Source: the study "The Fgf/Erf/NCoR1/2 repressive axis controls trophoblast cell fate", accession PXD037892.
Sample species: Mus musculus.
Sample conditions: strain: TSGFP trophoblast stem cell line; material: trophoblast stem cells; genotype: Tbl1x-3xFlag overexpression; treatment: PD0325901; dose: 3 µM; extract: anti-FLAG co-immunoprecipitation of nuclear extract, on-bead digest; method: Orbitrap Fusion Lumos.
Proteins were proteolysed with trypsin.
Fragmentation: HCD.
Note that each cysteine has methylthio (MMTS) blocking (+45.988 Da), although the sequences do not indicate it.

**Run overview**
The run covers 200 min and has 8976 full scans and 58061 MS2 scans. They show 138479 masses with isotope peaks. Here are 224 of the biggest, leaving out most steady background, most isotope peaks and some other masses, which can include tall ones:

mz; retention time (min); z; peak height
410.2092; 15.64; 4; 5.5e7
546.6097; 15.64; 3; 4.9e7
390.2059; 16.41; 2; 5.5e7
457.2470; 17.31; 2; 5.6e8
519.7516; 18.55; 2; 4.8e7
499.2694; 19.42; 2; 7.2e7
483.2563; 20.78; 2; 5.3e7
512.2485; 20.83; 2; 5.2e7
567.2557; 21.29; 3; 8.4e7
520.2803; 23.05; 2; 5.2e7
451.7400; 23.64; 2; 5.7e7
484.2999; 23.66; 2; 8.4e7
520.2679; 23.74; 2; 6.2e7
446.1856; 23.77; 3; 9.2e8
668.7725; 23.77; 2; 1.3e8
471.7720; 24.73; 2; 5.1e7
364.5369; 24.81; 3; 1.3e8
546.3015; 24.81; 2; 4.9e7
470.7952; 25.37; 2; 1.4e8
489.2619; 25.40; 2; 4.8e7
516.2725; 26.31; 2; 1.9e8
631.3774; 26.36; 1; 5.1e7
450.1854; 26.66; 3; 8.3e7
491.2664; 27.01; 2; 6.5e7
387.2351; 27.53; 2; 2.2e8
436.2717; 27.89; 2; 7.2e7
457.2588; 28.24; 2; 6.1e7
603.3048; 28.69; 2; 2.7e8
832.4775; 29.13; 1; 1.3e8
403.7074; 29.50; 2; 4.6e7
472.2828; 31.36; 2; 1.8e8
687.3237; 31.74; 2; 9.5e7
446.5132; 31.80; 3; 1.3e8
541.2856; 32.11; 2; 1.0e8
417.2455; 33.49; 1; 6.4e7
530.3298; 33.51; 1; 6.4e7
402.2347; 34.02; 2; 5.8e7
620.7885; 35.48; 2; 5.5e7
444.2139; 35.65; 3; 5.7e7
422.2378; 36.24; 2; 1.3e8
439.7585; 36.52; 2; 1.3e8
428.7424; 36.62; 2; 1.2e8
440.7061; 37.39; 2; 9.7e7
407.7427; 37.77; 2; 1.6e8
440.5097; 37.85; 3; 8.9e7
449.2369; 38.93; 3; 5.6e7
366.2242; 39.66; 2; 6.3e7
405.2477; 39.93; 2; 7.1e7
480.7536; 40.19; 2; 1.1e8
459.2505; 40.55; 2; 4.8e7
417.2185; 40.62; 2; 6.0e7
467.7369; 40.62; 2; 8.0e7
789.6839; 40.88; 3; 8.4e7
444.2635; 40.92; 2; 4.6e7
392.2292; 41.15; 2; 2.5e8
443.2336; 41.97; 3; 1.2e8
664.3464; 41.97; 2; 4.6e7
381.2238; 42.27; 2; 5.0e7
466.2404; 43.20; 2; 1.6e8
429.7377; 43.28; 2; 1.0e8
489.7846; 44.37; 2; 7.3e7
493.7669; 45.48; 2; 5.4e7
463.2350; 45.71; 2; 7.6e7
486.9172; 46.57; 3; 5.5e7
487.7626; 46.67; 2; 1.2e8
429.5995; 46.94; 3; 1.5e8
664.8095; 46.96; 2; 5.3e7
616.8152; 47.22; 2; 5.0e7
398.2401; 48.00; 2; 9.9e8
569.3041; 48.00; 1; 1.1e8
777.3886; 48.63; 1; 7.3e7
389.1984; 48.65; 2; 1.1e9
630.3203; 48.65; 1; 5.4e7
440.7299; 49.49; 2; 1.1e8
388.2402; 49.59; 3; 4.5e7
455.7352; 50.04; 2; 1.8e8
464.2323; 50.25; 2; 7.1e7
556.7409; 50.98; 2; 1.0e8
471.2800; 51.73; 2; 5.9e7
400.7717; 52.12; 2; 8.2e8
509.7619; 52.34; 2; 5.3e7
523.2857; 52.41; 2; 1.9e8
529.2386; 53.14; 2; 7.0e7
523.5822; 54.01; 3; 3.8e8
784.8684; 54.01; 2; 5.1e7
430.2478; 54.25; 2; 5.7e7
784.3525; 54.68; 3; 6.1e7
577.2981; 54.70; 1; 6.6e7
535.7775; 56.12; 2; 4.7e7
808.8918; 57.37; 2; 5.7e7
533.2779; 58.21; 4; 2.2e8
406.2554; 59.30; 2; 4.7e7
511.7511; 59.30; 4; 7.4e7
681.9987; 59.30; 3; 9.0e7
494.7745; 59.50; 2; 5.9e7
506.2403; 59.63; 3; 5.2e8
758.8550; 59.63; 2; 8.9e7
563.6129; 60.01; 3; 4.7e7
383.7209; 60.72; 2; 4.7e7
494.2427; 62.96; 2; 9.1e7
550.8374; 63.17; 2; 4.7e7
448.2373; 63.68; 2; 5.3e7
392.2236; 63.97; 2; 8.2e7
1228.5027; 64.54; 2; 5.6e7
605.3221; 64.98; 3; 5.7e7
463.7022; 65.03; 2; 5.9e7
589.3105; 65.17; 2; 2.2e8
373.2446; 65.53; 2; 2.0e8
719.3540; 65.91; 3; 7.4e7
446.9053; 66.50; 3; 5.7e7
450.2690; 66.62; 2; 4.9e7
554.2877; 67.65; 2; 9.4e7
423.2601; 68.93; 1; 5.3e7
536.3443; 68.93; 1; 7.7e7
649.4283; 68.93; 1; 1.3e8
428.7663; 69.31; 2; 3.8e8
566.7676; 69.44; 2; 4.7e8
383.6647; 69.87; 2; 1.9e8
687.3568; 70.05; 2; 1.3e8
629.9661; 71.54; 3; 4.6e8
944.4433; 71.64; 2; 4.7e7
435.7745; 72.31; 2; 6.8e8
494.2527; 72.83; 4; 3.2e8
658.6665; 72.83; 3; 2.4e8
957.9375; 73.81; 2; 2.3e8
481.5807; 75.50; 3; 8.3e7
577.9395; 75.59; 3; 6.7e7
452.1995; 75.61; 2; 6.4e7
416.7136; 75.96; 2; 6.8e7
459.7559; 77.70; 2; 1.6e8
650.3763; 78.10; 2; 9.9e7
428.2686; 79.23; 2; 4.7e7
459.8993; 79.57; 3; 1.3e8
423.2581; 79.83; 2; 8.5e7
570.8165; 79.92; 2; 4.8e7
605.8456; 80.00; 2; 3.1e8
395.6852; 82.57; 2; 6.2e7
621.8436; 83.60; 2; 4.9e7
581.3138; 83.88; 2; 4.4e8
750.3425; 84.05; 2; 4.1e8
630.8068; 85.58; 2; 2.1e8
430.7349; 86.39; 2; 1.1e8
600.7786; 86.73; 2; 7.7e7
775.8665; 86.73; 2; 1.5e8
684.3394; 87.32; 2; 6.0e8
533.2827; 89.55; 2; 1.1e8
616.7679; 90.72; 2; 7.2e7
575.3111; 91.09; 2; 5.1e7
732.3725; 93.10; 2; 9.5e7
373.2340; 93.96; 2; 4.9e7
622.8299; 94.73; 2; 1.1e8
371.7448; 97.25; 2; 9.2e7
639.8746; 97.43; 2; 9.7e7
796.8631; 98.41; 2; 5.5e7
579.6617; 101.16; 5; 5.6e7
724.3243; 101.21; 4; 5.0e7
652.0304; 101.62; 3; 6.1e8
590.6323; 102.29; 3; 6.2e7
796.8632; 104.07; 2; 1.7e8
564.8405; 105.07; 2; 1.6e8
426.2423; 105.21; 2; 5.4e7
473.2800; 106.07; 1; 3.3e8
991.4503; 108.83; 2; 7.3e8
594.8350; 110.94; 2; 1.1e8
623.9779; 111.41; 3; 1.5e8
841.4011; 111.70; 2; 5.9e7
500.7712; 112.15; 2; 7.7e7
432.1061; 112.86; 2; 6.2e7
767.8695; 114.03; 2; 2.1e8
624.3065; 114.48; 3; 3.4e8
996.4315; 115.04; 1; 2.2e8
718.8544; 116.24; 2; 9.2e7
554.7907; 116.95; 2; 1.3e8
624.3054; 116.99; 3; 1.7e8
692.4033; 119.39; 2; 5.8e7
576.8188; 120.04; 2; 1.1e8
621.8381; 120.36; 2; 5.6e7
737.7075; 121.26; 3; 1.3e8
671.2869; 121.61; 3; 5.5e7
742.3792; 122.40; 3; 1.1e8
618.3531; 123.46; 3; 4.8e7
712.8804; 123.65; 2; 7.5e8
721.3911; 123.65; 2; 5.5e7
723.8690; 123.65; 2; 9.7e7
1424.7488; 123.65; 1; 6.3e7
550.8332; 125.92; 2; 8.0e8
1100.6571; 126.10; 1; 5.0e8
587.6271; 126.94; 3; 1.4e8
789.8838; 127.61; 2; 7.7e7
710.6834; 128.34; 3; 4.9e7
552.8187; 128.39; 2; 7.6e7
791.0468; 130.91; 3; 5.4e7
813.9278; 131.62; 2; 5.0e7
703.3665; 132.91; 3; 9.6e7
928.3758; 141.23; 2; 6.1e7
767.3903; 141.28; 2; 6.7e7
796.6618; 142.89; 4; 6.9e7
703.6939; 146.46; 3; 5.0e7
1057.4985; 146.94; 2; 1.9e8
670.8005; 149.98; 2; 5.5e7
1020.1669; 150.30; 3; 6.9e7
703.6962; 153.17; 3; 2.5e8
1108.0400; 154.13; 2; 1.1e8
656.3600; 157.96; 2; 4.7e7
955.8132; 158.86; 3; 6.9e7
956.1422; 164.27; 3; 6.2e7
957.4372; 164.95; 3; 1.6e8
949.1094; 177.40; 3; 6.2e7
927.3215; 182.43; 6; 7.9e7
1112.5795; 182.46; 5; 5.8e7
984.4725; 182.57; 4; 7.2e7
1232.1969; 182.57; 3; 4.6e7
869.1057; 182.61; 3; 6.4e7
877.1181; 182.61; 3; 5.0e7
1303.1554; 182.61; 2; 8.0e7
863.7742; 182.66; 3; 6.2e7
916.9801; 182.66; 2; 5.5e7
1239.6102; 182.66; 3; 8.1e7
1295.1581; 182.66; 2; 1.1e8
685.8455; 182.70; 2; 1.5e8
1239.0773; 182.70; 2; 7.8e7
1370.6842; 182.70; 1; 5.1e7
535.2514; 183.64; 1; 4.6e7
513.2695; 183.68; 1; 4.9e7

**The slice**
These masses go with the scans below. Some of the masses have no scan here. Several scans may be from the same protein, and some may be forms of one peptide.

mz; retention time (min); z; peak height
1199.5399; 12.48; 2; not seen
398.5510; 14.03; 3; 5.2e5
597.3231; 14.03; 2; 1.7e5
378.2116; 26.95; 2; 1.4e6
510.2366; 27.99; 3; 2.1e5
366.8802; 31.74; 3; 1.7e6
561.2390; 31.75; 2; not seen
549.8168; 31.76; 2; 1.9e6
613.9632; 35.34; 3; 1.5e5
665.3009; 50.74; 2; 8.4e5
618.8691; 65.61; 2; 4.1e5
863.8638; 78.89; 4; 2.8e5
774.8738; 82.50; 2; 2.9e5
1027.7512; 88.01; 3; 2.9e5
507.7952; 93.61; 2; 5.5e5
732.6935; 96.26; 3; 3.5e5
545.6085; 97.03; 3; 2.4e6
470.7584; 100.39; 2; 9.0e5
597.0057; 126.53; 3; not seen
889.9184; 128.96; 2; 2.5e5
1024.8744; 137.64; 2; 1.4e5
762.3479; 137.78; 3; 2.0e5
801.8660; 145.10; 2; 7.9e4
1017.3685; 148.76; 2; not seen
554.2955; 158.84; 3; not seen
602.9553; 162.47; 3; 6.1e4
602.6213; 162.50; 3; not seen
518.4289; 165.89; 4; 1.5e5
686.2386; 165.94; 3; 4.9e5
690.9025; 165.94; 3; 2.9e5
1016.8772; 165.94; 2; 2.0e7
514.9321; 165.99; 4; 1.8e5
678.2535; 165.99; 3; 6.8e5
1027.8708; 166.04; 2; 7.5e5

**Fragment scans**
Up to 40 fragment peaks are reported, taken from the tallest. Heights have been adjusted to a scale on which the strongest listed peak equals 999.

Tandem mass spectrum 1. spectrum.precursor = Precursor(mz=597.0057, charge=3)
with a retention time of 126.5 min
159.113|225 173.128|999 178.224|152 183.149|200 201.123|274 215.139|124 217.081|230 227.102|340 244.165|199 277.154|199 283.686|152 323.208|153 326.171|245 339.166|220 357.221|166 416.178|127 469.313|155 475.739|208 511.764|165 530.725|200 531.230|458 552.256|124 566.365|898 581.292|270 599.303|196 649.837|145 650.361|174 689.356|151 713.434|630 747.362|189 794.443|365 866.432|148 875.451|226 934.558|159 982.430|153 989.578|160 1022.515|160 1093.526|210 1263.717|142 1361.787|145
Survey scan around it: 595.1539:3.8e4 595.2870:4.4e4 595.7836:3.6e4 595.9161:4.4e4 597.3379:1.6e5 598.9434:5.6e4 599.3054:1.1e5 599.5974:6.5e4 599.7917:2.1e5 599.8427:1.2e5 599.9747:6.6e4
Peaks accounted for: -
Peptide candidates: unknown

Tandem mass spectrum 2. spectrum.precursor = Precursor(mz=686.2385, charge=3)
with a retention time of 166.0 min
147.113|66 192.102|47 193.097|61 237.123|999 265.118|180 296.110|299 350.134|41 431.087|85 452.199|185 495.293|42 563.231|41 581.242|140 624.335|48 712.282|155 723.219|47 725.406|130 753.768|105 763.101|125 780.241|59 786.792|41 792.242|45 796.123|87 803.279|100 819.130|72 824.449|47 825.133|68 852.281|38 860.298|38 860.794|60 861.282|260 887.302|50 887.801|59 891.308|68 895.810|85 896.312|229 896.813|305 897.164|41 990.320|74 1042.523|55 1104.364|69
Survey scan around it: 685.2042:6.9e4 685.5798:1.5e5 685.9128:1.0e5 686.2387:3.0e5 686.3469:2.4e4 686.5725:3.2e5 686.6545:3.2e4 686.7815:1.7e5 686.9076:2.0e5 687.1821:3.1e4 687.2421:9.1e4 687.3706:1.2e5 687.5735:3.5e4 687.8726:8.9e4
Peaks accounted for: {"147.113": "y1 +K", "296.110": "y2 +C", "452.199": "y4 +GV", "581.242": "y5 +E", "712.282": "y6 +M", "861.282": "y7 +C", "990.320": "y8 +E", "1104.364": "y9 +N", "265.118": "b2 +TY", "563.231": "y5-H2O", "852.281": "y14-H2O 2+", "887.801": "y15-H2O 2+", "237.123": "a2", "350.134": "int. YAD"}
Peptide candidates:
1. TYADYESVNECMEGVCK plus an aluminium ion in place of three protons (+23.958 Da), site not determined [fairly confident]
Protein: Enhancer of rudimentary homolog (Erh, P84089)

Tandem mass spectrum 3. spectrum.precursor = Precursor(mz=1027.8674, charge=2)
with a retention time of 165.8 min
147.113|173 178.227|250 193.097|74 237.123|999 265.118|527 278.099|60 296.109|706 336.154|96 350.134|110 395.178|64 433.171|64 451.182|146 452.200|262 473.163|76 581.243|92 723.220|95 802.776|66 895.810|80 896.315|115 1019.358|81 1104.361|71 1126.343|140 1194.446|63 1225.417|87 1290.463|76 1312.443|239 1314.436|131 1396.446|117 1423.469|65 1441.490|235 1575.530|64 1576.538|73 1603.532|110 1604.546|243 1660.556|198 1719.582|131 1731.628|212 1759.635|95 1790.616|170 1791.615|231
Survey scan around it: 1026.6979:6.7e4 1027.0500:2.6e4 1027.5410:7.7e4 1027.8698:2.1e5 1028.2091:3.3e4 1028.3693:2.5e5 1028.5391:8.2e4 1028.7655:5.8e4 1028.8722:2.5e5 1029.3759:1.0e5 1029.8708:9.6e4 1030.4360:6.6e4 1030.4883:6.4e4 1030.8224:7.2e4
Relative to scan 2, this peptide measures about 1.97 Da lighter. The peaks in common include scan 2's b2, y1, y2, y4, y5 and y9.
Peaks accounted for: {"147.113": "y1 +K", "296.109": "y2 +C", "395.178": "y3 +V", "452.200": "y4 +G", "581.243": "y5 +E", "1104.361": "y9", "1290.463": "y11 +SV", "1441.490": "y12 +E(+21.98)", "1604.546": "y13 +Y", "802.776": "y13 2+", "1719.582": "y14 +D", "1790.616": "y15 +A", "895.810": "y15 2+", "265.118": "b2 +TY", "336.154": "b3 +A", "451.182": "b4 +D", "1194.446": "b10", "1603.532": "b13 +CME", "1660.556": "b14 +G", "1759.635": "b15 +V", "278.099": "y2-H2O", "1423.469": "y12-H2O", "433.171": "b4-H2O", "237.123": "a2", "1575.530": "a13", "1731.628": "a15", "1019.358": "precursor-NH3 2+", "350.134": "int. YAD", "896.315": "y15 2+ M+1", "1576.538": "a13 M+1", "1791.615": "y15 M+1"}
Peptide candidates:
1. TYADYESVNECMEGVCK + a sodium ion in place of a proton (+21.982 Da) (site open) [fairly confident]
Protein: Enhancer of rudimentary homolog (Erh, P84089)

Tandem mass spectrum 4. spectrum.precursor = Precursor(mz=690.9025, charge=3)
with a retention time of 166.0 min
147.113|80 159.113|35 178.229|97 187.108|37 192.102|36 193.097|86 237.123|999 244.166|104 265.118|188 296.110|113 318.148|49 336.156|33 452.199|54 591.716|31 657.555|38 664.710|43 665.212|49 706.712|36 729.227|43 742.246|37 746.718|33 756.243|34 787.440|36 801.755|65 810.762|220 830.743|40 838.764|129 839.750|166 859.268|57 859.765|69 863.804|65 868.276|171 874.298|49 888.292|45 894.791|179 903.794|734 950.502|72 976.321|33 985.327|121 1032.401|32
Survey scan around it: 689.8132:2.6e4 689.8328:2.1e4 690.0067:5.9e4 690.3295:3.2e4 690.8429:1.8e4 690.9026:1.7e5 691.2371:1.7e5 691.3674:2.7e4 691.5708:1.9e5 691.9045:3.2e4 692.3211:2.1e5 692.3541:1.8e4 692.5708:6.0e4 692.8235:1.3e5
Compared with scan 2, the neutral mass is about 13.99 Da heavier. Shared peaks include scan 2's b2, y1, y2 and y4.
Peaks accounted for: {"147.113": "y1 +K", "296.110": "y2 +C", "452.199": "y4 +GV", "729.227": "y12 2+", "810.762": "y13 2+ +Y", "903.794": "y15 2+ +AD", "985.327": "y16 2+ +Y", "265.118": "b2 +TY", "336.156": "b3 +A", "801.755": "y13-H2O 2+", "859.268": "y14-H2O 2+", "859.765": "y14-NH3 2+", "894.791": "y15-H2O 2+", "976.321": "y16-H2O 2+", "318.148": "b3-H2O", "237.123": "a2", "159.113": "int. SV-CO", "187.108": "int. SV"}
Peptide candidates:
1. TYADYESVNECMEGVCK, carrying a calcium ion in place of two protons (+37.947 Da) at an undetermined site [fairly confident]
Protein: Enhancer of rudimentary homolog (Erh, P84089)

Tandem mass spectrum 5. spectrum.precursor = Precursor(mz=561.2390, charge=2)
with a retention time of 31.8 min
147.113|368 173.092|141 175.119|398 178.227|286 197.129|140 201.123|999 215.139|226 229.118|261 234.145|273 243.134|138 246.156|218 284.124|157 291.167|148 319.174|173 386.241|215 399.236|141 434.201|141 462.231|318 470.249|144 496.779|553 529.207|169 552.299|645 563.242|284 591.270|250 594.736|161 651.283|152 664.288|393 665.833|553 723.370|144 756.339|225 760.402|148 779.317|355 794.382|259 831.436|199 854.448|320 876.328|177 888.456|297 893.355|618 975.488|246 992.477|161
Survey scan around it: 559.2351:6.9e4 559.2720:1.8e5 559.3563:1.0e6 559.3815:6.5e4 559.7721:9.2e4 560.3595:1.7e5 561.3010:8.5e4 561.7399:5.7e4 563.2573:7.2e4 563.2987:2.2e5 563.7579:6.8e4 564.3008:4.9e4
Peaks accounted for: {"175.119": "y1 +R", "319.174": "y3 +SG", "434.201": "y4 +D", "563.242": "y5 +E", "664.288": "y6 +T", "779.317": "y7 +D", "893.355": "y8 +N", "229.118": "b2 +DL", "876.328": "y8-NH3", "201.123": "a2"}
Peptide candidates:
1. DLNDTEDSGR [confident]
Protein: DNA-directed RNA polymerase I subunit RPA1 (Polr1a, O35134)

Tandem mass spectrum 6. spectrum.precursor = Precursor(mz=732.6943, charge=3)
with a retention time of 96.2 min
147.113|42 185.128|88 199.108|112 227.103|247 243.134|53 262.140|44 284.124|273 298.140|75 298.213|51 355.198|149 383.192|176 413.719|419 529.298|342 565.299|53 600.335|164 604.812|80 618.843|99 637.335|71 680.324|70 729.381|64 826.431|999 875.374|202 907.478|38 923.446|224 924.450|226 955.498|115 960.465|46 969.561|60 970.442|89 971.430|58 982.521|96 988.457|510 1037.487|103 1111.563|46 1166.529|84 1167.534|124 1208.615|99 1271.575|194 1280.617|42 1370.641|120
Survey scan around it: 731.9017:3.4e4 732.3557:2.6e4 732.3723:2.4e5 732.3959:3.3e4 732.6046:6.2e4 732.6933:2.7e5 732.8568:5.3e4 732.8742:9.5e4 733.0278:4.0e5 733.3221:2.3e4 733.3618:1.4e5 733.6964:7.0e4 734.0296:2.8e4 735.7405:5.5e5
Peaks accounted for: {"147.113": "y1 +K", "262.140": "y2 +D", "529.298": "y5 +PGI", "600.335": "y6 +A", "729.381": "y7 +E", "826.431": "y8 +P", "413.719": "y8 2+", "982.521": "y10 +GV", "1111.563": "y11 +E", "1208.615": "y12 +P", "604.812": "y12 2+", "875.374": "b8", "988.457": "b9 +L", "1271.575": "b12 +PEG", "1370.641": "b13 +V", "924.450": "y18-H2O 2+", "199.108": "b2-NH3", "970.442": "b9-H2O", "971.430": "b9-NH3", "960.465": "a9", "227.103": "int. PE", "243.134": "int. EL", "284.124": "int. PEG", "298.140": "int. PEA", "383.192": "int. PEGV", "565.299": "int. PEAPGI"}
Peptide candidates:
1. KSDQEGTELPEGVPEAPGIDK [confident]
Protein: DNA-directed RNA polymerase I subunit RPA1 (Polr1a, O35134)

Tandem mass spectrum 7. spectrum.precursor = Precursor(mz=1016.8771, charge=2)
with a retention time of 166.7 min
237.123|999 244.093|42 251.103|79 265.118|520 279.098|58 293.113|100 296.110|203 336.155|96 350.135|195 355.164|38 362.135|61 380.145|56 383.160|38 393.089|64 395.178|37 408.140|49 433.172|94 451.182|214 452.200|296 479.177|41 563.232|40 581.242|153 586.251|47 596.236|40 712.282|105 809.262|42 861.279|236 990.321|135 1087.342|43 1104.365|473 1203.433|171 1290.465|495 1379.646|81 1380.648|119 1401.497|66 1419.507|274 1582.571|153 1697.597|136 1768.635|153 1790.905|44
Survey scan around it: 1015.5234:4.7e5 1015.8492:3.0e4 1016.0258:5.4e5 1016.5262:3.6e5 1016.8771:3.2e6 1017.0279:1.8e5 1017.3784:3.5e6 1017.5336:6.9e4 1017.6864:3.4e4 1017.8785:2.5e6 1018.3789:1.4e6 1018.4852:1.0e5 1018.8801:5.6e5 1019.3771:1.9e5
Compared with scan 3, this peptide measures about 21.98 Da lighter. The peaks in common include scan 3's b3, b4, y2, y3, y4, y5, y9 and y11. Moved by the same mass: scan 3's y12 to 1419.507, y13 to 1582.571, y14 to 1697.597, y15 to 1768.635.
Peaks accounted for: {"296.110": "y2 +CK", "395.178": "y3 +V", "452.200": "y4 +G", "581.242": "y5 +E", "712.282": "y6 +M", "861.279": "y7 +C", "990.321": "y8 +E", "1104.365": "y9 +N", "1203.433": "y10 +V", "1290.465": "y11 +S", "1419.507": "y12 +E", "1582.571": "y13 +Y", "1697.597": "y14 +D", "1768.635": "y15 +A", "265.118": "b2 +TY", "336.155": "b3 +A", "451.182": "b4 +D", "563.232": "y5-H2O", "1087.342": "y9-NH3", "1401.497": "y12-H2O", "433.172": "b4-H2O", "596.236": "b5-H2O", "237.123": "a2", "244.093": "int. NE", "251.103": "int. DY-CO", "279.098": "int. DY", "293.113": "int. YE", "350.135": "int. YAD", "362.135": "int. YES-H2O", "380.145": "int. YES", "393.089": "int. NEC", "408.140": "int. DYE", "479.177": "int. ADYE"}
Peptide candidates:
1. TYADYESVNECMEGVCK [confident]
Protein: Enhancer of rudimentary homolog (Erh, P84089)

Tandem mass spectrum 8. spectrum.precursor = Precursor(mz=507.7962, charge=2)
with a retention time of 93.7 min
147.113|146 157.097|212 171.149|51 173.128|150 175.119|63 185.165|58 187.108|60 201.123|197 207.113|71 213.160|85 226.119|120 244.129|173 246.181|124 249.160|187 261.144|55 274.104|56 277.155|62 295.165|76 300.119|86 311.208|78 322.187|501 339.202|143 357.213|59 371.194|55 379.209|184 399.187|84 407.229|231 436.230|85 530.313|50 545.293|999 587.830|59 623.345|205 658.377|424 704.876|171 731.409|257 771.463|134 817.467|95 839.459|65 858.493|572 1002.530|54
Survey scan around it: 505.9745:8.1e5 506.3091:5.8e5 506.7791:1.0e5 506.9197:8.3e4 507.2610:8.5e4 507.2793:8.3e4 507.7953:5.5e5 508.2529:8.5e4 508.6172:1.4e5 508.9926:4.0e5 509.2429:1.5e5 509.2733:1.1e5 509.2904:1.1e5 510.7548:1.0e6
Peaks accounted for: {"147.113": "y1 +K", "246.181": "y2 +V", "545.293": "y5 +PSD", "658.377": "y6 +L", "771.463": "y7 +L", "858.493": "y8 +S", "157.097": "b2 +GV", "244.129": "b3 +S", "357.213": "b4 +L", "226.119": "b3-H2O", "339.202": "b4-H2O", "173.128": "int. SL-CO", "187.108": "int. VS", "201.123": "int. SL", "300.119": "int. PSD", "399.187": "int. PSDV"}
Peptide candidates:
1. GVSLLPSDVK [confident]
Protein: Putative helicase MOV-10 (Mov10, P23249)

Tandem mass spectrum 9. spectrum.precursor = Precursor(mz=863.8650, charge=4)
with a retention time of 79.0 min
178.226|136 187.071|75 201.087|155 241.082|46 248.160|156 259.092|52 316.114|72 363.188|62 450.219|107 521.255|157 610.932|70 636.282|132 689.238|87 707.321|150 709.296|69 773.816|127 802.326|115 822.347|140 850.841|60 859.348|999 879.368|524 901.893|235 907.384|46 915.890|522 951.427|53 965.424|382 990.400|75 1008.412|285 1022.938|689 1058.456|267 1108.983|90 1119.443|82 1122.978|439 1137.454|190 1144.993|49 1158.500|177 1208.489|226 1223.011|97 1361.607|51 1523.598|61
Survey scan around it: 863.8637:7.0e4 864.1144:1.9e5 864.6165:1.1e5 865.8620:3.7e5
Peaks accounted for: {"248.160": "y2 +TK", "363.188": "y3 +D", "450.219": "y4 +S", "521.255": "y5 +A", "636.282": "y6 +D", "707.321": "y7 +A", "822.347": "y8 +D", "879.368": "y9 +G", "1008.412": "y10 +E", "1137.454": "y11 +E", "1208.489": "y12 +A", "1523.598": "y15 +DAE", "709.296": "b11 2+", "773.816": "b12 2+ +E", "802.326": "b13 2+ +G", "859.348": "b14 2+ +N", "915.890": "b15 2+ +I", "610.932": "b15 3+", "965.424": "b16 2+ +V", "1022.938": "b17 2+ +D", "1058.456": "b18 2+ +A", "1122.978": "b19 2+ +E", "1158.500": "b20 2+ +A", "1223.011": "b21 2+ +E", "990.400": "y10-H2O", "1119.443": "y11-H2O", "850.841": "b14-NH3 2+", "907.384": "b15-NH3 2+", "187.071": "int. EG", "201.087": "int. AE", "241.082": "int. EE-H2O", "259.092": "int. EE", "316.114": "int. EEG"}
Peptide candidates:
1. SQREEERDEEEEGNIVDAEAEEGDADASDTK [confident]
Protein: DNA-directed RNA polymerase I subunit RPA1 (Polr1a, O35134)

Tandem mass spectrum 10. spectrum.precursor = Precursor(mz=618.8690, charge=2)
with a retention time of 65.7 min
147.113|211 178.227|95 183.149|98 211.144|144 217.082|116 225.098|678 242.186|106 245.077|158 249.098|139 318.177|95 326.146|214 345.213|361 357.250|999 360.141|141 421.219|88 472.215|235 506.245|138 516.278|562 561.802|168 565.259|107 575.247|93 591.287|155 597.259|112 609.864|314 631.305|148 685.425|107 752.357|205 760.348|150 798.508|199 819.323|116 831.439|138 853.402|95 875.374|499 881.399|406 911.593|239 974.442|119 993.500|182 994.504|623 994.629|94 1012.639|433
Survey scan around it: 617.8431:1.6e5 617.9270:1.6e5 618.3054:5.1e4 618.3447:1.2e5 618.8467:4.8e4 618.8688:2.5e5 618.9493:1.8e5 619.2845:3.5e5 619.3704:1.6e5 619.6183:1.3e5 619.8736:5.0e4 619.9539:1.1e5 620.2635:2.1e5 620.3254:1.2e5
Peaks accounted for: {"147.113": "y1 +K", "345.213": "y3 +PT", "685.425": "y6 +LVQ", "798.508": "y7 +L", "911.593": "y8 +I", "1012.639": "y9 +T", "225.098": "b2 +SH", "326.146": "b3 +T", "994.629": "y9-H2O", "421.219": "b4-H2O", "609.864": "precursor-H2O 2+"}
Peptide candidates:
1. SHTILLVQPTK [confident]
Protein: Enhancer of rudimentary homolog (Erh, P84089)

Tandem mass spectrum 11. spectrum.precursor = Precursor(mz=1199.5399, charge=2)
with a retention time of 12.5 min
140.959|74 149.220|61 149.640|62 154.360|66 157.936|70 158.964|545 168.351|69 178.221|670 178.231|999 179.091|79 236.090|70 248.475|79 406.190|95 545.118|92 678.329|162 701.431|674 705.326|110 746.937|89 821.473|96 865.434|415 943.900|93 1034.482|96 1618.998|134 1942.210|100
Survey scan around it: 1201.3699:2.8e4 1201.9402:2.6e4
Peaks accounted for: -
Peptide candidates: unidentified

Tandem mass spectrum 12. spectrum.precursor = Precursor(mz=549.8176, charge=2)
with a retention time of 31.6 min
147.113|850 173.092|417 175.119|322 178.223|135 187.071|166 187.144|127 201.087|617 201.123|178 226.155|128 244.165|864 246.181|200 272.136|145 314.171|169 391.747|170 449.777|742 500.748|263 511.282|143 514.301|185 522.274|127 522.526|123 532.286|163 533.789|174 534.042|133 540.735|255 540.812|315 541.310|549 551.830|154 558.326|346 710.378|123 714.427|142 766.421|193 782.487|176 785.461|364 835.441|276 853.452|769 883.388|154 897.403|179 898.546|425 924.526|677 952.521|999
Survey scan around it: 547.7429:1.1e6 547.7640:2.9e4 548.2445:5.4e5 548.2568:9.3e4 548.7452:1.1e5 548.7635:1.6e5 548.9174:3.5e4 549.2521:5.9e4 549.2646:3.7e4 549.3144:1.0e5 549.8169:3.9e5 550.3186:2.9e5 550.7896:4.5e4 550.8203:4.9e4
Peaks accounted for: {"147.113": "y1 +K", "246.181": "y2 +V", "558.326": "y6", "714.427": "y7 +R", "785.461": "y8 +A", "898.546": "y9 +L", "449.777": "y9 2+", "514.301": "y10 2+ +E", "201.087": "b2 +AE", "314.171": "b3 +L", "541.310": "b5 +AR", "766.421": "b8 +PGA", "853.452": "b9 +S", "952.521": "b10 +V", "835.441": "b9-H2O", "173.092": "a2", "924.526": "a10", "540.812": "precursor-H2O 2+"}
Peptide candidates:
1. AELARPGASVK [confident]
Protein: Monoclonal 11D8 anti-human butyrylcholinesterase (BChE) heavy chain (A0A0M4KM70)

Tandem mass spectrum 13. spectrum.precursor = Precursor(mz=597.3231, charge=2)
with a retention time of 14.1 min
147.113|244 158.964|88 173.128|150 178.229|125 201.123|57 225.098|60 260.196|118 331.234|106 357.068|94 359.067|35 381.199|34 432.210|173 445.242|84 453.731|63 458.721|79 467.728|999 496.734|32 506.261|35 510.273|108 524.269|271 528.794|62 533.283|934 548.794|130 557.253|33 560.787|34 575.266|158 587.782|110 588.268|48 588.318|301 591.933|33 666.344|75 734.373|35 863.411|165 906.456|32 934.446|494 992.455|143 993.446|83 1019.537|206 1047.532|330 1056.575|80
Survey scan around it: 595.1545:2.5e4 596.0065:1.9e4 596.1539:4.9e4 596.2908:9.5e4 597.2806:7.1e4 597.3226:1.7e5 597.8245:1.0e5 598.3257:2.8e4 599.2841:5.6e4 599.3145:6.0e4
Peaks accounted for: {"147.113": "y1 +K", "260.196": "y2 +I", "331.234": "y3 +A", "1056.575": "y10", "528.794": "y10 2+", "225.098": "b2 +HS", "381.199": "b3 +R", "734.373": "b7", "863.411": "b8 +E", "432.210": "b8 2+", "934.446": "b9 +A", "467.728": "b9 2+", "1047.532": "b10 +I", "524.269": "b10 2+", "458.721": "b9-H2O 2+", "906.456": "a9", "1019.537": "a10", "588.318": "precursor-H2O 2+"}
Peptide candidates:
1. HSRPQGAEAIK [confident]
Protein: DNA-directed RNA polymerase I subunit RPA1 (Polr1a, O35134)

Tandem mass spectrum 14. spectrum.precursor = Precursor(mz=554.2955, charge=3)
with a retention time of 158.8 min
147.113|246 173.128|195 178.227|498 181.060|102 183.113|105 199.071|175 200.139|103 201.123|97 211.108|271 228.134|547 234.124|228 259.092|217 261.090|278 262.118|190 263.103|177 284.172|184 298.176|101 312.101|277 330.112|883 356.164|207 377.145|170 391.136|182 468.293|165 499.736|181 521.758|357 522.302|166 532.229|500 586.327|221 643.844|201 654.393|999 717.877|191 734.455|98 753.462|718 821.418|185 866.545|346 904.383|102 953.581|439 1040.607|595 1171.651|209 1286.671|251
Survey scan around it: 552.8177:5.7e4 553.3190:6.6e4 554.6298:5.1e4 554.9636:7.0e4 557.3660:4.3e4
Peaks accounted for: {"147.113": "y1 +K", "284.172": "y2 +H", "468.293": "y4 +LA", "654.393": "y6 +VS", "753.462": "y7 +V", "866.545": "y8 +L", "953.581": "y9 +S", "1040.607": "y10 +S", "1171.651": "y11 +M", "586.327": "y11 2+", "1286.671": "y12 +D", "643.844": "y12 2+", "228.134": "b2 +IN", "211.108": "b2-NH3", "200.139": "a2", "173.128": "int. SL-CO", "183.113": "int. SL-H2O", "201.123": "int. SL", "234.124": "int. NF-CO", "262.118": "int. NF", "263.103": "int. FD", "377.145": "int. NFD"}
Peptide candidates:
1. INFDMSSLVVSLAHK [confident]
Protein: DNA-directed RNA polymerase I subunit RPA1 (Polr1a, O35134)

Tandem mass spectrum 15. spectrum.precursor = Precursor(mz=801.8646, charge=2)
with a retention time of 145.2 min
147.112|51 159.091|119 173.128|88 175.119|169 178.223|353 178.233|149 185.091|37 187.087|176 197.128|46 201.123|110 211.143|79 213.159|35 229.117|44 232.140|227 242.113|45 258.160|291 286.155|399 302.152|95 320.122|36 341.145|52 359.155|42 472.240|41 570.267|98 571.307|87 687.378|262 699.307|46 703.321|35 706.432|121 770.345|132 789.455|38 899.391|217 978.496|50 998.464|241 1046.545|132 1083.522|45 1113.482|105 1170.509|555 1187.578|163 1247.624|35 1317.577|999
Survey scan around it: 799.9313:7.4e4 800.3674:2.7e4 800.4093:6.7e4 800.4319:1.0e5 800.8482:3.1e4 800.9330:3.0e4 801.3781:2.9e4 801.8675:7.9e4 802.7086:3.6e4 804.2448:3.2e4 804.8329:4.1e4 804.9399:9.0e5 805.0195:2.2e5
Peaks accounted for: {"175.119": "y1 +R", "570.267": "y4 +TMY", "699.307": "y5 +E", "770.345": "y6 +A", "899.391": "y7 +E", "998.464": "y8 +V", "1113.482": "y9 +D", "1170.509": "y10 +G", "1317.577": "y11 +F", "286.155": "b2 +VW", "472.240": "b4-H2O", "258.160": "a2", "201.123": "int. VE-CO", "229.117": "int. VE", "320.122": "int. FGD", "159.091": "imm W"}
Peptide candidates:
1. VWFGDVEAETMYR [confident]
Protein: Recombining binding protein suppressor of hairless-like protein (Rbpjl, O08674) (or a close relative)

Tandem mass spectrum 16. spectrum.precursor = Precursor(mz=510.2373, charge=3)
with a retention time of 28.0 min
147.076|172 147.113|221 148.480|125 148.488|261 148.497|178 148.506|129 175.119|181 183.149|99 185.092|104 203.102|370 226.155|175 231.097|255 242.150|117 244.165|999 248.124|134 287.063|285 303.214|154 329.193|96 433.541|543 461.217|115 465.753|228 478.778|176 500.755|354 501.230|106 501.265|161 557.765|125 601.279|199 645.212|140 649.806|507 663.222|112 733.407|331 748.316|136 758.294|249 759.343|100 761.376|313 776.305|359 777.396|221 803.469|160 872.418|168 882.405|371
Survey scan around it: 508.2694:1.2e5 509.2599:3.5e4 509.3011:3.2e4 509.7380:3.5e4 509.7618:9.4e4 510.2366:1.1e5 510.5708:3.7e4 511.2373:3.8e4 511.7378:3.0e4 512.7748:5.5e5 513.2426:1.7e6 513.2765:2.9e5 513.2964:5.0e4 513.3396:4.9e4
Peaks accounted for: {"175.119": "y1 +R", "759.343": "y7", "872.418": "y8 +L", "557.765": "y10 2+ +NQ", "601.279": "y11 2+ +S", "649.806": "y12 2+ +P", "433.541": "y12 3+", "231.097": "b2 +TE", "203.102": "a2"}
Peptide candidates:
1. TEPSNQLDSTHSGR [fairly confident]
Protein: Inactive histone-lysine N-methyltransferase 2E (Kmt2e, Q3UG20)

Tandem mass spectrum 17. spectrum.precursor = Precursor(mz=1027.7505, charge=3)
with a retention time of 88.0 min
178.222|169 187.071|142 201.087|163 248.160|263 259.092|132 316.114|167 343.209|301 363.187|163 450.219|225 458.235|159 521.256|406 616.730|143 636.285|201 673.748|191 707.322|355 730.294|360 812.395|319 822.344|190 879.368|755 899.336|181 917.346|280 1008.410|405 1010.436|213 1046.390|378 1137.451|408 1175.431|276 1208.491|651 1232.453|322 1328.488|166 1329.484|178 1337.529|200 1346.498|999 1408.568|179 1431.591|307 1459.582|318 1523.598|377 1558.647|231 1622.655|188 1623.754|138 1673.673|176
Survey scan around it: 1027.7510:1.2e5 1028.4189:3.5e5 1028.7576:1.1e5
Compared with scan 9, the neutral mass is about 371.20 Da lighter. Recurring here: scan 9's y6, y7, y8, y9, y10, y11, y12 and y15. Moved by the same mass, divided by the ion's charge: scan 9's b13 2+ to 616.730 (b10 2+ here), b14 2+ to 673.748 (b11 2+ here), b15 2+ to 730.294 (b12 2+ here).
Peaks accounted for: {"248.160": "y2 +TK", "363.187": "y3 +D", "450.219": "y4 +S", "521.256": "y5 +A", "636.285": "y6 +D", "707.322": "y7 +A", "822.344": "y8 +D", "879.368": "y9 +G", "1008.410": "y10 +E", "1137.451": "y11 +E", "1208.491": "y12 +A", "1337.529": "y13 +E", "1408.568": "y14 +A", "1523.598": "y15 +D", "1622.655": "y16 +V", "259.092": "b2 +EE", "917.346": "b7", "1046.390": "b8 +E", "1175.431": "b9 +E", "1232.453": "b10 +G", "616.730": "b10 2+", "1346.498": "b11 +N", "673.748": "b11 2+", "1459.582": "b12 +I", "730.294": "b12 2+", "1558.647": "b13 +V", "1673.673": "b14 +D", "899.336": "b7-H2O", "1328.488": "b11-H2O", "1431.591": "a12", "187.071": "int. EG", "201.087": "int. AE", "316.114": "int. EEG", "1329.484": "b11-H2O M+1"}
Peptide candidates:
1. EEERDEEEEGNIVDAEAEEGDADASDTK [confident]
Protein: DNA-directed RNA polymerase I subunit RPA1 (Polr1a, O35134)

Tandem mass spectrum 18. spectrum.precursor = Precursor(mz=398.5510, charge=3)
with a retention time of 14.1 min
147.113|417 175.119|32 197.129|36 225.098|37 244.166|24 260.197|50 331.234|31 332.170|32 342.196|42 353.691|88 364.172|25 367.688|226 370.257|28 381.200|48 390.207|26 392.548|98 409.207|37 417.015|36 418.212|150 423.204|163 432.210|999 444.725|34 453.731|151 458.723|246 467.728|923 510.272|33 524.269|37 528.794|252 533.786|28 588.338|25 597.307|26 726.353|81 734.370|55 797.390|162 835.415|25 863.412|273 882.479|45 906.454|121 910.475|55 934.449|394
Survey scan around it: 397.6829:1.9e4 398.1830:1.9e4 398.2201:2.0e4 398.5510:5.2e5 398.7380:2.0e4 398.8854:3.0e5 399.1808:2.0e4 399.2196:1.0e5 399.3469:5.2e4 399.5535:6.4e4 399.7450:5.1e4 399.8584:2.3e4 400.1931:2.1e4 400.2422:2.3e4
Same neutral mass as scan 13, in a different charge state and at about the same time. Shared peaks include scan 13's b8 2+, b9, b9 2+, b10 2+, y1, y2, y3 and y10 2+.
Peaks accounted for: {"147.113": "y1 +K", "260.197": "y2 +I", "331.234": "y3 +A", "588.338": "y6 +GAE", "528.794": "y10 2+", "225.098": "b2 +HS", "381.200": "b3 +R", "332.170": "b6 2+ +PQG", "734.370": "b7 +A", "367.688": "b7 2+", "863.412": "b8 +E", "432.210": "b8 2+", "934.449": "b9 +A", "467.728": "b9 2+", "524.269": "b10 2+ +I", "364.172": "b3-NH3", "423.204": "b8-H2O 2+", "458.723": "b9-H2O 2+", "835.415": "a8", "906.454": "a9", "392.548": "precursor-H2O 3+"}
Peptide candidates:
1. HSRPQGAEAIK [confident]
Protein: DNA-directed RNA polymerase I subunit RPA1 (Polr1a, O35134)

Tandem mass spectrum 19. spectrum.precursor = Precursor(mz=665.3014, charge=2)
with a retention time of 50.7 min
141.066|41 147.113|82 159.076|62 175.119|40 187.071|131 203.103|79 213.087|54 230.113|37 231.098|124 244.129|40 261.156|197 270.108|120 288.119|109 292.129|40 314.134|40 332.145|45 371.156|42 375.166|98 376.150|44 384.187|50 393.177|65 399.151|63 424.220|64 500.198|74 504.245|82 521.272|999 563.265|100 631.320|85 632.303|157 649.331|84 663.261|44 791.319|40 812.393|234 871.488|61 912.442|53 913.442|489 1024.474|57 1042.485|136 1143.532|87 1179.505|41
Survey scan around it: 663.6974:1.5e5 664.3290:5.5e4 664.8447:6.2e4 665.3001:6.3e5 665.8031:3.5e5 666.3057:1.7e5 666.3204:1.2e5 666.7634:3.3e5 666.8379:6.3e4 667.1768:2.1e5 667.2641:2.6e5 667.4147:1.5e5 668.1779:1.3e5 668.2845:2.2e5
Peaks accounted for: {"147.113": "y1 +K", "261.156": "y2 +N", "424.220": "y3 +Y", "521.272": "y4 +P", "649.331": "y5 +Q", "812.393": "y6 +Y", "913.442": "y7 +T", "1042.485": "y8 +Q(+0.98)", "1143.532": "y9 +T", "187.071": "b2 +AD", "288.119": "b3 +T", "244.129": "y2-NH3", "504.245": "y4-NH3", "632.303": "y5-NH3", "1024.474": "y8-H2O", "563.265": "y9-H2O 2+", "270.108": "b3-H2O", "399.151": "b4-H2O", "500.198": "b5-H2O", "663.261": "b6-H2O", "791.319": "b7-H2O", "159.076": "a2", "203.103": "int. TQ(+0.98)-CO", "213.087": "int. TQ(+0.98)-H2O", "231.098": "int. TQ(+0.98)", "292.129": "int. YQ", "314.134": "int. TQ(+0.98)T-H2O", "332.145": "int. TQ(+0.98)T", "375.166": "int. PYN", "393.177": "int. TYQ"}
Peptide candidates:
1. ADTQ(+0.98)TYQPYNK [confident]
Protein: Enhancer of rudimentary homolog (Erh, P84089)

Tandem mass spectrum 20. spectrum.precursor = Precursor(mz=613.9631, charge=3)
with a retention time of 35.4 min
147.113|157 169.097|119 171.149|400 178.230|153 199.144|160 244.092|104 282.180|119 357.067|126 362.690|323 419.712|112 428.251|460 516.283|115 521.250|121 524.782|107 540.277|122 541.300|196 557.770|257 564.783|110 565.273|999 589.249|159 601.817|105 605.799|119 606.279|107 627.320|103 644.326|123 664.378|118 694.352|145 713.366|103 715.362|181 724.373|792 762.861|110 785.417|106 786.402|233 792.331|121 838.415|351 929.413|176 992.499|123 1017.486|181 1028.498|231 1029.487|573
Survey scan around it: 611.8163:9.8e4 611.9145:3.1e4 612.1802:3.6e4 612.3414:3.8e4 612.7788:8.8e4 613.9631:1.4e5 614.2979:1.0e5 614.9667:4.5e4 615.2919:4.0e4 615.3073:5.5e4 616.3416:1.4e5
Peaks accounted for: {"147.113": "y1 +K", "627.320": "y6", "724.373": "y7 +P", "362.690": "y7 2+", "838.415": "y8 +N", "419.712": "y8 2+", "524.782": "y10 2+ +PI", "601.817": "y12 2+ +PG", "792.331": "b8", "713.366": "y15-H3PO4 2+", "540.277": "b6-H3PO4", "694.352": "b8-H3PO4", "521.250": "int. PAQSH"}
Peptide candidates:
1. TSKPGS(+79.97)PGPINPAQSHGK [leaning]
Protein: Inactive histone-lysine N-methyltransferase 2E (Kmt2e, Q3UG20), if the peptide is right

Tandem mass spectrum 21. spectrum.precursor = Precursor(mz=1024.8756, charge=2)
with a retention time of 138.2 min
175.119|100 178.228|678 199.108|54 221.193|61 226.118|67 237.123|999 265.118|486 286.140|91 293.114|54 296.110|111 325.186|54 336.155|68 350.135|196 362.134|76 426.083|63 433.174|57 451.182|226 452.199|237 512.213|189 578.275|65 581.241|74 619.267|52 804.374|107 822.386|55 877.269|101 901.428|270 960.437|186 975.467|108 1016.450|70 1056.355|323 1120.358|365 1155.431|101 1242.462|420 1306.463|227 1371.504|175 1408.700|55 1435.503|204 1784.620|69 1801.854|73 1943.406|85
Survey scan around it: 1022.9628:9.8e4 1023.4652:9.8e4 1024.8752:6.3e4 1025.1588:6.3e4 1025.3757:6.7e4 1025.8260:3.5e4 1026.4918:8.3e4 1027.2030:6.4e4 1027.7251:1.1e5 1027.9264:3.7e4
Against scan 7, this peptide measures about 16.00 Da heavier. The peaks in common include that scan's b2, b3, b4, y2, y4 and y5. Shifted by that mass: that scan's y7 to 877.269, y9 to 1120.358, y11 to 1306.463, y12 to 1435.503, y15 to 1784.620.
Peaks accounted for: {"296.110": "y2 +CK", "452.199": "y4 +GV", "581.241": "y5 +E", "877.269": "y7 +CM(+15.99)", "1120.358": "y9 +NE", "1306.463": "y11 +SV", "1435.503": "y12 +E", "1784.620": "y15 +ADY", "265.118": "b2 +TY", "336.155": "b3 +A", "451.182": "b4 +D", "1056.355": "y9-CH4SO", "1155.431": "y10-CH4SO", "1242.462": "y11-CH4SO", "1371.504": "y12-CH4SO", "433.174": "b4-H2O", "237.123": "a2", "286.140": "int. EGV", "293.114": "int. YE", "350.135": "int. YAD", "426.083": "int. ECM(+15.99)"}
Peptide candidates:
1. TYADYESVNECM(+15.99)EGVCK [confident]
Protein: Enhancer of rudimentary homolog (Erh, P84089)

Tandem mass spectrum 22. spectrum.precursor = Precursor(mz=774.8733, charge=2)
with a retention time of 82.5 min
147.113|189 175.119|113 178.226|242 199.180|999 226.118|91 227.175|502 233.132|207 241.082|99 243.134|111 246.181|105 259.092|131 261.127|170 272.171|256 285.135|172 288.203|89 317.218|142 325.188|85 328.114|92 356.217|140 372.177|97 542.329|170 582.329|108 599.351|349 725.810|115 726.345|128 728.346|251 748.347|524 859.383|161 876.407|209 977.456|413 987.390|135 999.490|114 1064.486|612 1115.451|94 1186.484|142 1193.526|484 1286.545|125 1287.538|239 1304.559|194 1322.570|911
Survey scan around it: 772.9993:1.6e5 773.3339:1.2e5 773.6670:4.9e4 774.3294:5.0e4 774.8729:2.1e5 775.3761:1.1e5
Peaks accounted for: {"147.113": "y1 +K", "246.181": "y2 +V", "317.218": "y3 +A", "542.329": "y5 +PQ", "599.351": "y6 +G", "748.347": "y7 +C", "876.407": "y8 +Q", "977.456": "y9 +T", "1064.486": "y10 +S", "1193.526": "y11 +E", "1322.570": "y12 +E", "227.175": "b2 +II", "356.217": "b3 +E", "582.329": "y6-NH3", "859.383": "y8-NH3", "1304.559": "y12-H2O", "1286.545": "b12-NH3", "199.180": "a2", "226.118": "int. PQ", "241.082": "int. EE-H2O", "243.134": "int. IE", "259.092": "int. EE", "372.177": "int. IEE"}
Peptide candidates:
1. IIEESTQCGPQAVK [confident]
Protein: DNA-directed RNA polymerase I subunit RPA1 (Polr1a, O35134)

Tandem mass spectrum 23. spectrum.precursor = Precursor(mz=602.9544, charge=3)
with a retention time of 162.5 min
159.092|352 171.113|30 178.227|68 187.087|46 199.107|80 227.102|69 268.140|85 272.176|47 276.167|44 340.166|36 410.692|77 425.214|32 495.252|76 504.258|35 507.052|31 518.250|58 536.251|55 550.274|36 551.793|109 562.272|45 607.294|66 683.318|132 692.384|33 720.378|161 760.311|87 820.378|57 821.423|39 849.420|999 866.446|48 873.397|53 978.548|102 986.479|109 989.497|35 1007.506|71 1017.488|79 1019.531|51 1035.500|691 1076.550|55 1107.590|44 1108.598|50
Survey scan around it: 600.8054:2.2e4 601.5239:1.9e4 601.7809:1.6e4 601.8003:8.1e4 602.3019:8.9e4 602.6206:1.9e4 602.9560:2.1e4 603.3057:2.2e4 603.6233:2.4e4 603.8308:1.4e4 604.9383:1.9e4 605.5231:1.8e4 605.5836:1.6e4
Peaks accounted for: {"276.167": "y2 +TR", "536.251": "y4 +ME", "683.318": "y5 +F", "820.378": "y6 +H", "410.692": "y6 2+", "760.311": "b6", "873.397": "b7 +I", "986.479": "b8 +L", "562.272": "b9 2+ +H"}
Peptide candidates:
1. CLRPEDILHFMETR at M+1 [fairly confident]
Protein: DNA-directed RNA polymerase I subunit RPA1 (Polr1a, O35134)

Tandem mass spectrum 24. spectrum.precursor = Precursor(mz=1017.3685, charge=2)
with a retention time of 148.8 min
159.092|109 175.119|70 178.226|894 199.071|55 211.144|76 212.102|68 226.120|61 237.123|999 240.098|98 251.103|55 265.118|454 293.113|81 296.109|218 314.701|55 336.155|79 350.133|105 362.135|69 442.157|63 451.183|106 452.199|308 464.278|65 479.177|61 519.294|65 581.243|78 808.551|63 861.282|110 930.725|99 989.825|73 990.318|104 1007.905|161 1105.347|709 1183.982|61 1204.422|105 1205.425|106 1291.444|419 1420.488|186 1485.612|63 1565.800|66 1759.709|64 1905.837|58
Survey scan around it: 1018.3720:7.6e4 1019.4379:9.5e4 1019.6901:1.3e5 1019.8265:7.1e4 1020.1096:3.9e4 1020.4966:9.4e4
Compared with scan 7, this peptide measures about 0.98 Da heavier. Shared peaks include that scan's b2, b3, b4, y2, y4, y5, y7 and y8. Shifted by that mass: scan 7's y9 to 1105.347, y10 to 1204.422, y11 to 1291.444, y12 to 1420.488.
Peaks accounted for: {"296.109": "y2 +CK", "452.199": "y4 +GV", "581.243": "y5 +E", "861.282": "y7 +CM", "990.318": "y8 +E", "1105.347": "y9 +N(+0.98)", "1204.422": "y10 +V", "1291.444": "y11 +S", "1420.488": "y12 +E", "265.118": "b2 +TY", "336.155": "b3 +A", "451.183": "b4 +D", "237.123": "a2", "293.113": "int. YE", "350.133": "int. YAD", "479.177": "int. ADYE", "1205.425": "y10 M+1"}
Peptide candidates:
1. TYADYESVN(+0.98)ECMEGVCK [confident]
Protein: Enhancer of rudimentary homolog (Erh, P84089)

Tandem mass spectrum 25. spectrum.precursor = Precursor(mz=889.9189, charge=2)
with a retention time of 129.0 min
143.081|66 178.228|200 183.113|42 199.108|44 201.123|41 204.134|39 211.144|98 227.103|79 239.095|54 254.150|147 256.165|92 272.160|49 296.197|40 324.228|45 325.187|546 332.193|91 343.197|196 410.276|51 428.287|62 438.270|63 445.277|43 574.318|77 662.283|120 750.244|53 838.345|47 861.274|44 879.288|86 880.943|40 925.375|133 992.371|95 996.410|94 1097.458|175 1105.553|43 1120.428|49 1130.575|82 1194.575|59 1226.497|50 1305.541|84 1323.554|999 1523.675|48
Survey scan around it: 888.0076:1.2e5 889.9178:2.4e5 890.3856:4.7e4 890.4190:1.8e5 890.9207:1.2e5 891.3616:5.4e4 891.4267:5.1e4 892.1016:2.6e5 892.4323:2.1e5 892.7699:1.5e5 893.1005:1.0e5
Peaks accounted for: {"204.134": "y2 +GK", "332.193": "y3 +Q", "445.277": "y4 +I", "574.318": "y5 +E", "838.345": "y7 +CD", "925.375": "y8 +S", "996.410": "y9 +A", "1097.458": "y10 +T", "1226.497": "y11 +E", "1323.554": "y12 +P", "662.283": "y12 2+", "1523.675": "y14 +SL", "143.081": "b2 +AA", "256.165": "b3 +L", "343.197": "b4 +S", "1305.541": "y12-H2O", "325.187": "b4-H2O", "438.270": "b5-H2O", "183.113": "int. LS-H2O", "199.108": "int. PE-CO", "201.123": "int. LS", "211.144": "int. LP", "227.103": "int. PE", "254.150": "int. ALS-H2O", "272.160": "int. ALS"}
Peptide candidates:
1. AALSLPETASCDEIQGK [confident]
Protein: DNA-directed RNA polymerase I subunit RPA1 (Polr1a, O35134)

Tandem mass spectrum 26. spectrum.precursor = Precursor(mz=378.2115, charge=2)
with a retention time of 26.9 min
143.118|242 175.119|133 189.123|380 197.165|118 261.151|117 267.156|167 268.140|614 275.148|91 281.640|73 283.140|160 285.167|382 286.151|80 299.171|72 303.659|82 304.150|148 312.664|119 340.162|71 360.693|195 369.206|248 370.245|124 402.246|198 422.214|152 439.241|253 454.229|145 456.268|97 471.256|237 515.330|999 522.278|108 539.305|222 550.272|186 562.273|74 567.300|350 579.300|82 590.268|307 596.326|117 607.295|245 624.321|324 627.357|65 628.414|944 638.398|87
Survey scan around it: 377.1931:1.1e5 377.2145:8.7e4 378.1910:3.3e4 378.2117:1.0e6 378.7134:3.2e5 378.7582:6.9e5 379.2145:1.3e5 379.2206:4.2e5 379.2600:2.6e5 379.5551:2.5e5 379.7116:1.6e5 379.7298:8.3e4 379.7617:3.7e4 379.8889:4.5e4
Peaks accounted for: {"189.123": "y2 +GL", "471.256": "y5 +PGQ", "627.357": "y6 +R", "285.167": "b2 +QR", "439.241": "b4 +PG", "567.300": "b5 +Q", "624.321": "b6 +G", "312.664": "b6 2+", "299.171": "y3-H2O", "454.229": "y5-NH3", "267.156": "b2-H2O", "268.140": "b2-NH3", "422.214": "b4-NH3", "550.272": "b5-NH3", "275.148": "b5-H2O 2+", "607.295": "b6-NH3", "303.659": "b6-H2O 2+", "304.150": "b6-NH3 2+", "539.305": "a5", "596.326": "a6", "369.206": "precursor-H2O 2+", "283.140": "int. PGQ", "340.162": "int. PGQG"}
Peptide candidates:
1. QRPGQGL [confident]
Protein: Monoclonal 11D8 anti-human butyrylcholinesterase (BChE) heavy chain (A0A0M4KM70) (or a close relative)

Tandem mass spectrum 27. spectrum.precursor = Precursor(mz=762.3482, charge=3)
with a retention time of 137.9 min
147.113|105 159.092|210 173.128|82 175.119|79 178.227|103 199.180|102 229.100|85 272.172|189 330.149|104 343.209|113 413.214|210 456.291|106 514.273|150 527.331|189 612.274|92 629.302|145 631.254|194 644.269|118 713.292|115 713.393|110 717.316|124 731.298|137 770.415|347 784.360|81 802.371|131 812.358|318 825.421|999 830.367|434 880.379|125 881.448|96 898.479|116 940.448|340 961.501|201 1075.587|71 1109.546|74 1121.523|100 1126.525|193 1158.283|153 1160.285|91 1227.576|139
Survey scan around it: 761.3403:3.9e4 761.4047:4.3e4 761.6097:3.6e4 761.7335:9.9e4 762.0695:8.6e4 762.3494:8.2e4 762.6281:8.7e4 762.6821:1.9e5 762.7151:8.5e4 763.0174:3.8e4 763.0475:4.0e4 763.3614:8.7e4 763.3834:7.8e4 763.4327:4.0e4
Peaks accounted for: {"175.119": "y1 +R", "272.172": "y2 +P", "514.273": "y4 +QN", "629.302": "y5 +D", "825.421": "y7 +PV", "413.214": "y7 2+", "940.448": "y8 +D", "1126.525": "y9 +W", "1227.576": "y10 +T", "644.269": "b5", "731.298": "b6 +S", "830.367": "b7 +V", "612.274": "y5-NH3", "713.292": "b6-H2O", "812.358": "b7-H2O", "802.371": "a7", "229.100": "int. PM", "330.149": "int. PMT", "631.254": "int. PMTWD", "159.092": "imm W"}
Peptide candidates:
1. HYDLDSVPMTWDPVDQNPR [confident]
Protein: Putative helicase MOV-10 (Mov10, P23249)

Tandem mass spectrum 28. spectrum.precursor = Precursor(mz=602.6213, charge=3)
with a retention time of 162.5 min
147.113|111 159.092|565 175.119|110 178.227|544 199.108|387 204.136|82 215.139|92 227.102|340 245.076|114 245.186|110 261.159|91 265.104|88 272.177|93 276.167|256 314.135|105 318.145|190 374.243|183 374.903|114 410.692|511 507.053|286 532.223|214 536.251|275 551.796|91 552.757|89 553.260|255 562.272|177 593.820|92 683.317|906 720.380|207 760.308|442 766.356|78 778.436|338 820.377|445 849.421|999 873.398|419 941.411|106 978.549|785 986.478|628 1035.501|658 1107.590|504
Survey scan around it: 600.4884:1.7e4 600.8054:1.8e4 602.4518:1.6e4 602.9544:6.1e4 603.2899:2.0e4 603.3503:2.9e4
Peaks accounted for: {"175.119": "y1 +R", "276.167": "y2 +T", "536.251": "y4 +ME", "683.317": "y5 +F", "820.377": "y6 +H", "410.692": "y6 2+", "760.308": "b6", "873.398": "b7 +I", "986.478": "b8 +L", "562.272": "b9 2+ +H", "245.076": "b2-H2O"}
Peptide candidates:
1. CLRPEDILHFMETR [confident]
Protein: DNA-directed RNA polymerase I subunit RPA1 (Polr1a, O35134)

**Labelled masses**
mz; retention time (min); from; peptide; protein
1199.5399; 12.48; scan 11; unlabelled; -
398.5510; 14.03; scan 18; HSRPQGAEAIK; Polr1a
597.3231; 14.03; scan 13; HSRPQGAEAIK; Polr1a
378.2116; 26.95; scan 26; QRPGQGL; Monoclonal 11D8 anti-human butyrylcholinesterase (BChE) heavy chain (A0A0M4KM70) (or a close relative)
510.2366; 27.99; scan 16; TEPSNQLDSTHSGR; Kmt2e
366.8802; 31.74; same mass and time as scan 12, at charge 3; AELARPGASVK; Monoclonal 11D8 anti-human butyrylcholinesterase (BChE) heavy chain (A0A0M4KM70)
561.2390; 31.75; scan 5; DLNDTEDSGR; Polr1a
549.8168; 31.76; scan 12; AELARPGASVK; Monoclonal 11D8 anti-human butyrylcholinesterase (BChE) heavy chain (A0A0M4KM70)
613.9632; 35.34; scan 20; TSKPGS(+79.97)PGPINPAQSHGK (uncertain); Kmt2e, if the peptide is right
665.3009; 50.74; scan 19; ADTQ(+0.98)TYQPYNK; Erh
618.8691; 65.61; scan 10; SHTILLVQPTK; Erh
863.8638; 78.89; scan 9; SQREEERDEEEEGNIVDAEAEEGDADASDTK; Polr1a
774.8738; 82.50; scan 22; IIEESTQCGPQAVK; Polr1a
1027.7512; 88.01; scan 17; EEERDEEEEGNIVDAEAEEGDADASDTK; Polr1a
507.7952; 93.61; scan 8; GVSLLPSDVK; Mov10
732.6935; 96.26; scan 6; KSDQEGTELPEGVPEAPGIDK; Polr1a
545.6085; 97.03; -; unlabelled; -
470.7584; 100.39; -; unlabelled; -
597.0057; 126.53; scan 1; unlabelled; -
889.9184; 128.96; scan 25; AALSLPETASCDEIQGK; Polr1a
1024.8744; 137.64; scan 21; TYADYESVNECM(+15.99)EGVCK; Erh
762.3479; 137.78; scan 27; HYDLDSVPMTWDPVDQNPR; Mov10
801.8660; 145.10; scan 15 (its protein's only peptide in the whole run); VWFGDVEAETMYR; Rbpjl (or a close relative) (rests on one peptide)
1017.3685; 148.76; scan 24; TYADYESVN(+0.98)ECMEGVCK; Erh
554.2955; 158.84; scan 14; INFDMSSLVVSLAHK; Polr1a
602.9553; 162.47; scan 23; CLRPEDILHFMETR at M+1; Polr1a
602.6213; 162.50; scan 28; CLRPEDILHFMETR; Polr1a
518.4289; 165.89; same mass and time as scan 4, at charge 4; TYADYESVNECMEGVCK plus a calcium ion in place of two protons (+37.947 Da), site not determined; Erh
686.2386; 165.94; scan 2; TYADYESVNECMEGVCK with an aluminium ion in place of three protons (+23.958 Da); the site is not settled; Erh
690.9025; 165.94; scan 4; TYADYESVNECMEGVCK + a calcium ion in place of two protons (+37.947 Da) (site open); Erh
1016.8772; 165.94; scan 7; TYADYESVNECMEGVCK; Erh
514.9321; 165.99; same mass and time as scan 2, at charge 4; TYADYESVNECMEGVCK, carrying an aluminium ion in place of three protons (+23.958 Da) at an undetermined site; Erh
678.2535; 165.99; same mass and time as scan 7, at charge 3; TYADYESVNECMEGVCK; Erh
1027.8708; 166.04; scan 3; TYADYESVNECMEGVCK, carrying a sodium ion in place of a proton (+21.982 Da) at an undetermined site; Erh

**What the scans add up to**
- Scans 2, 3, 4, 7, 10, 19, 21 and 24: 3 peptides of Enhancer of rudimentary homolog (Erh, P84089). These scans cover residues 2-12, 18-34 and 74-84 of its 104 residues.
- Scans 5, 6, 9, 13, 14, 17, 18, 22, 23, 25 and 28: 9 peptides of DNA-directed RNA polymerase I subunit RPA1 (Polr1a, O35134). These scans cover residues 234-254, 822-852, 1339-1352, 1383-1423, 1486-1496 and 1533-1547 of its 1717 residues.
- Scans 8 and 27: 2 peptides of Putative helicase MOV-10 (Mov10, P23249). These scans cover residues 358-376 and 481-490 of its 1004 residues.
- Scans 12 and 26: 2 peptides of Monoclonal 11D8 anti-human butyrylcholinesterase (BChE) heavy chain (A0A0M4KM70). These scans cover residues 28-38 and 58-64 of its 457 residues. 1 of the peptides could also come from a close relative.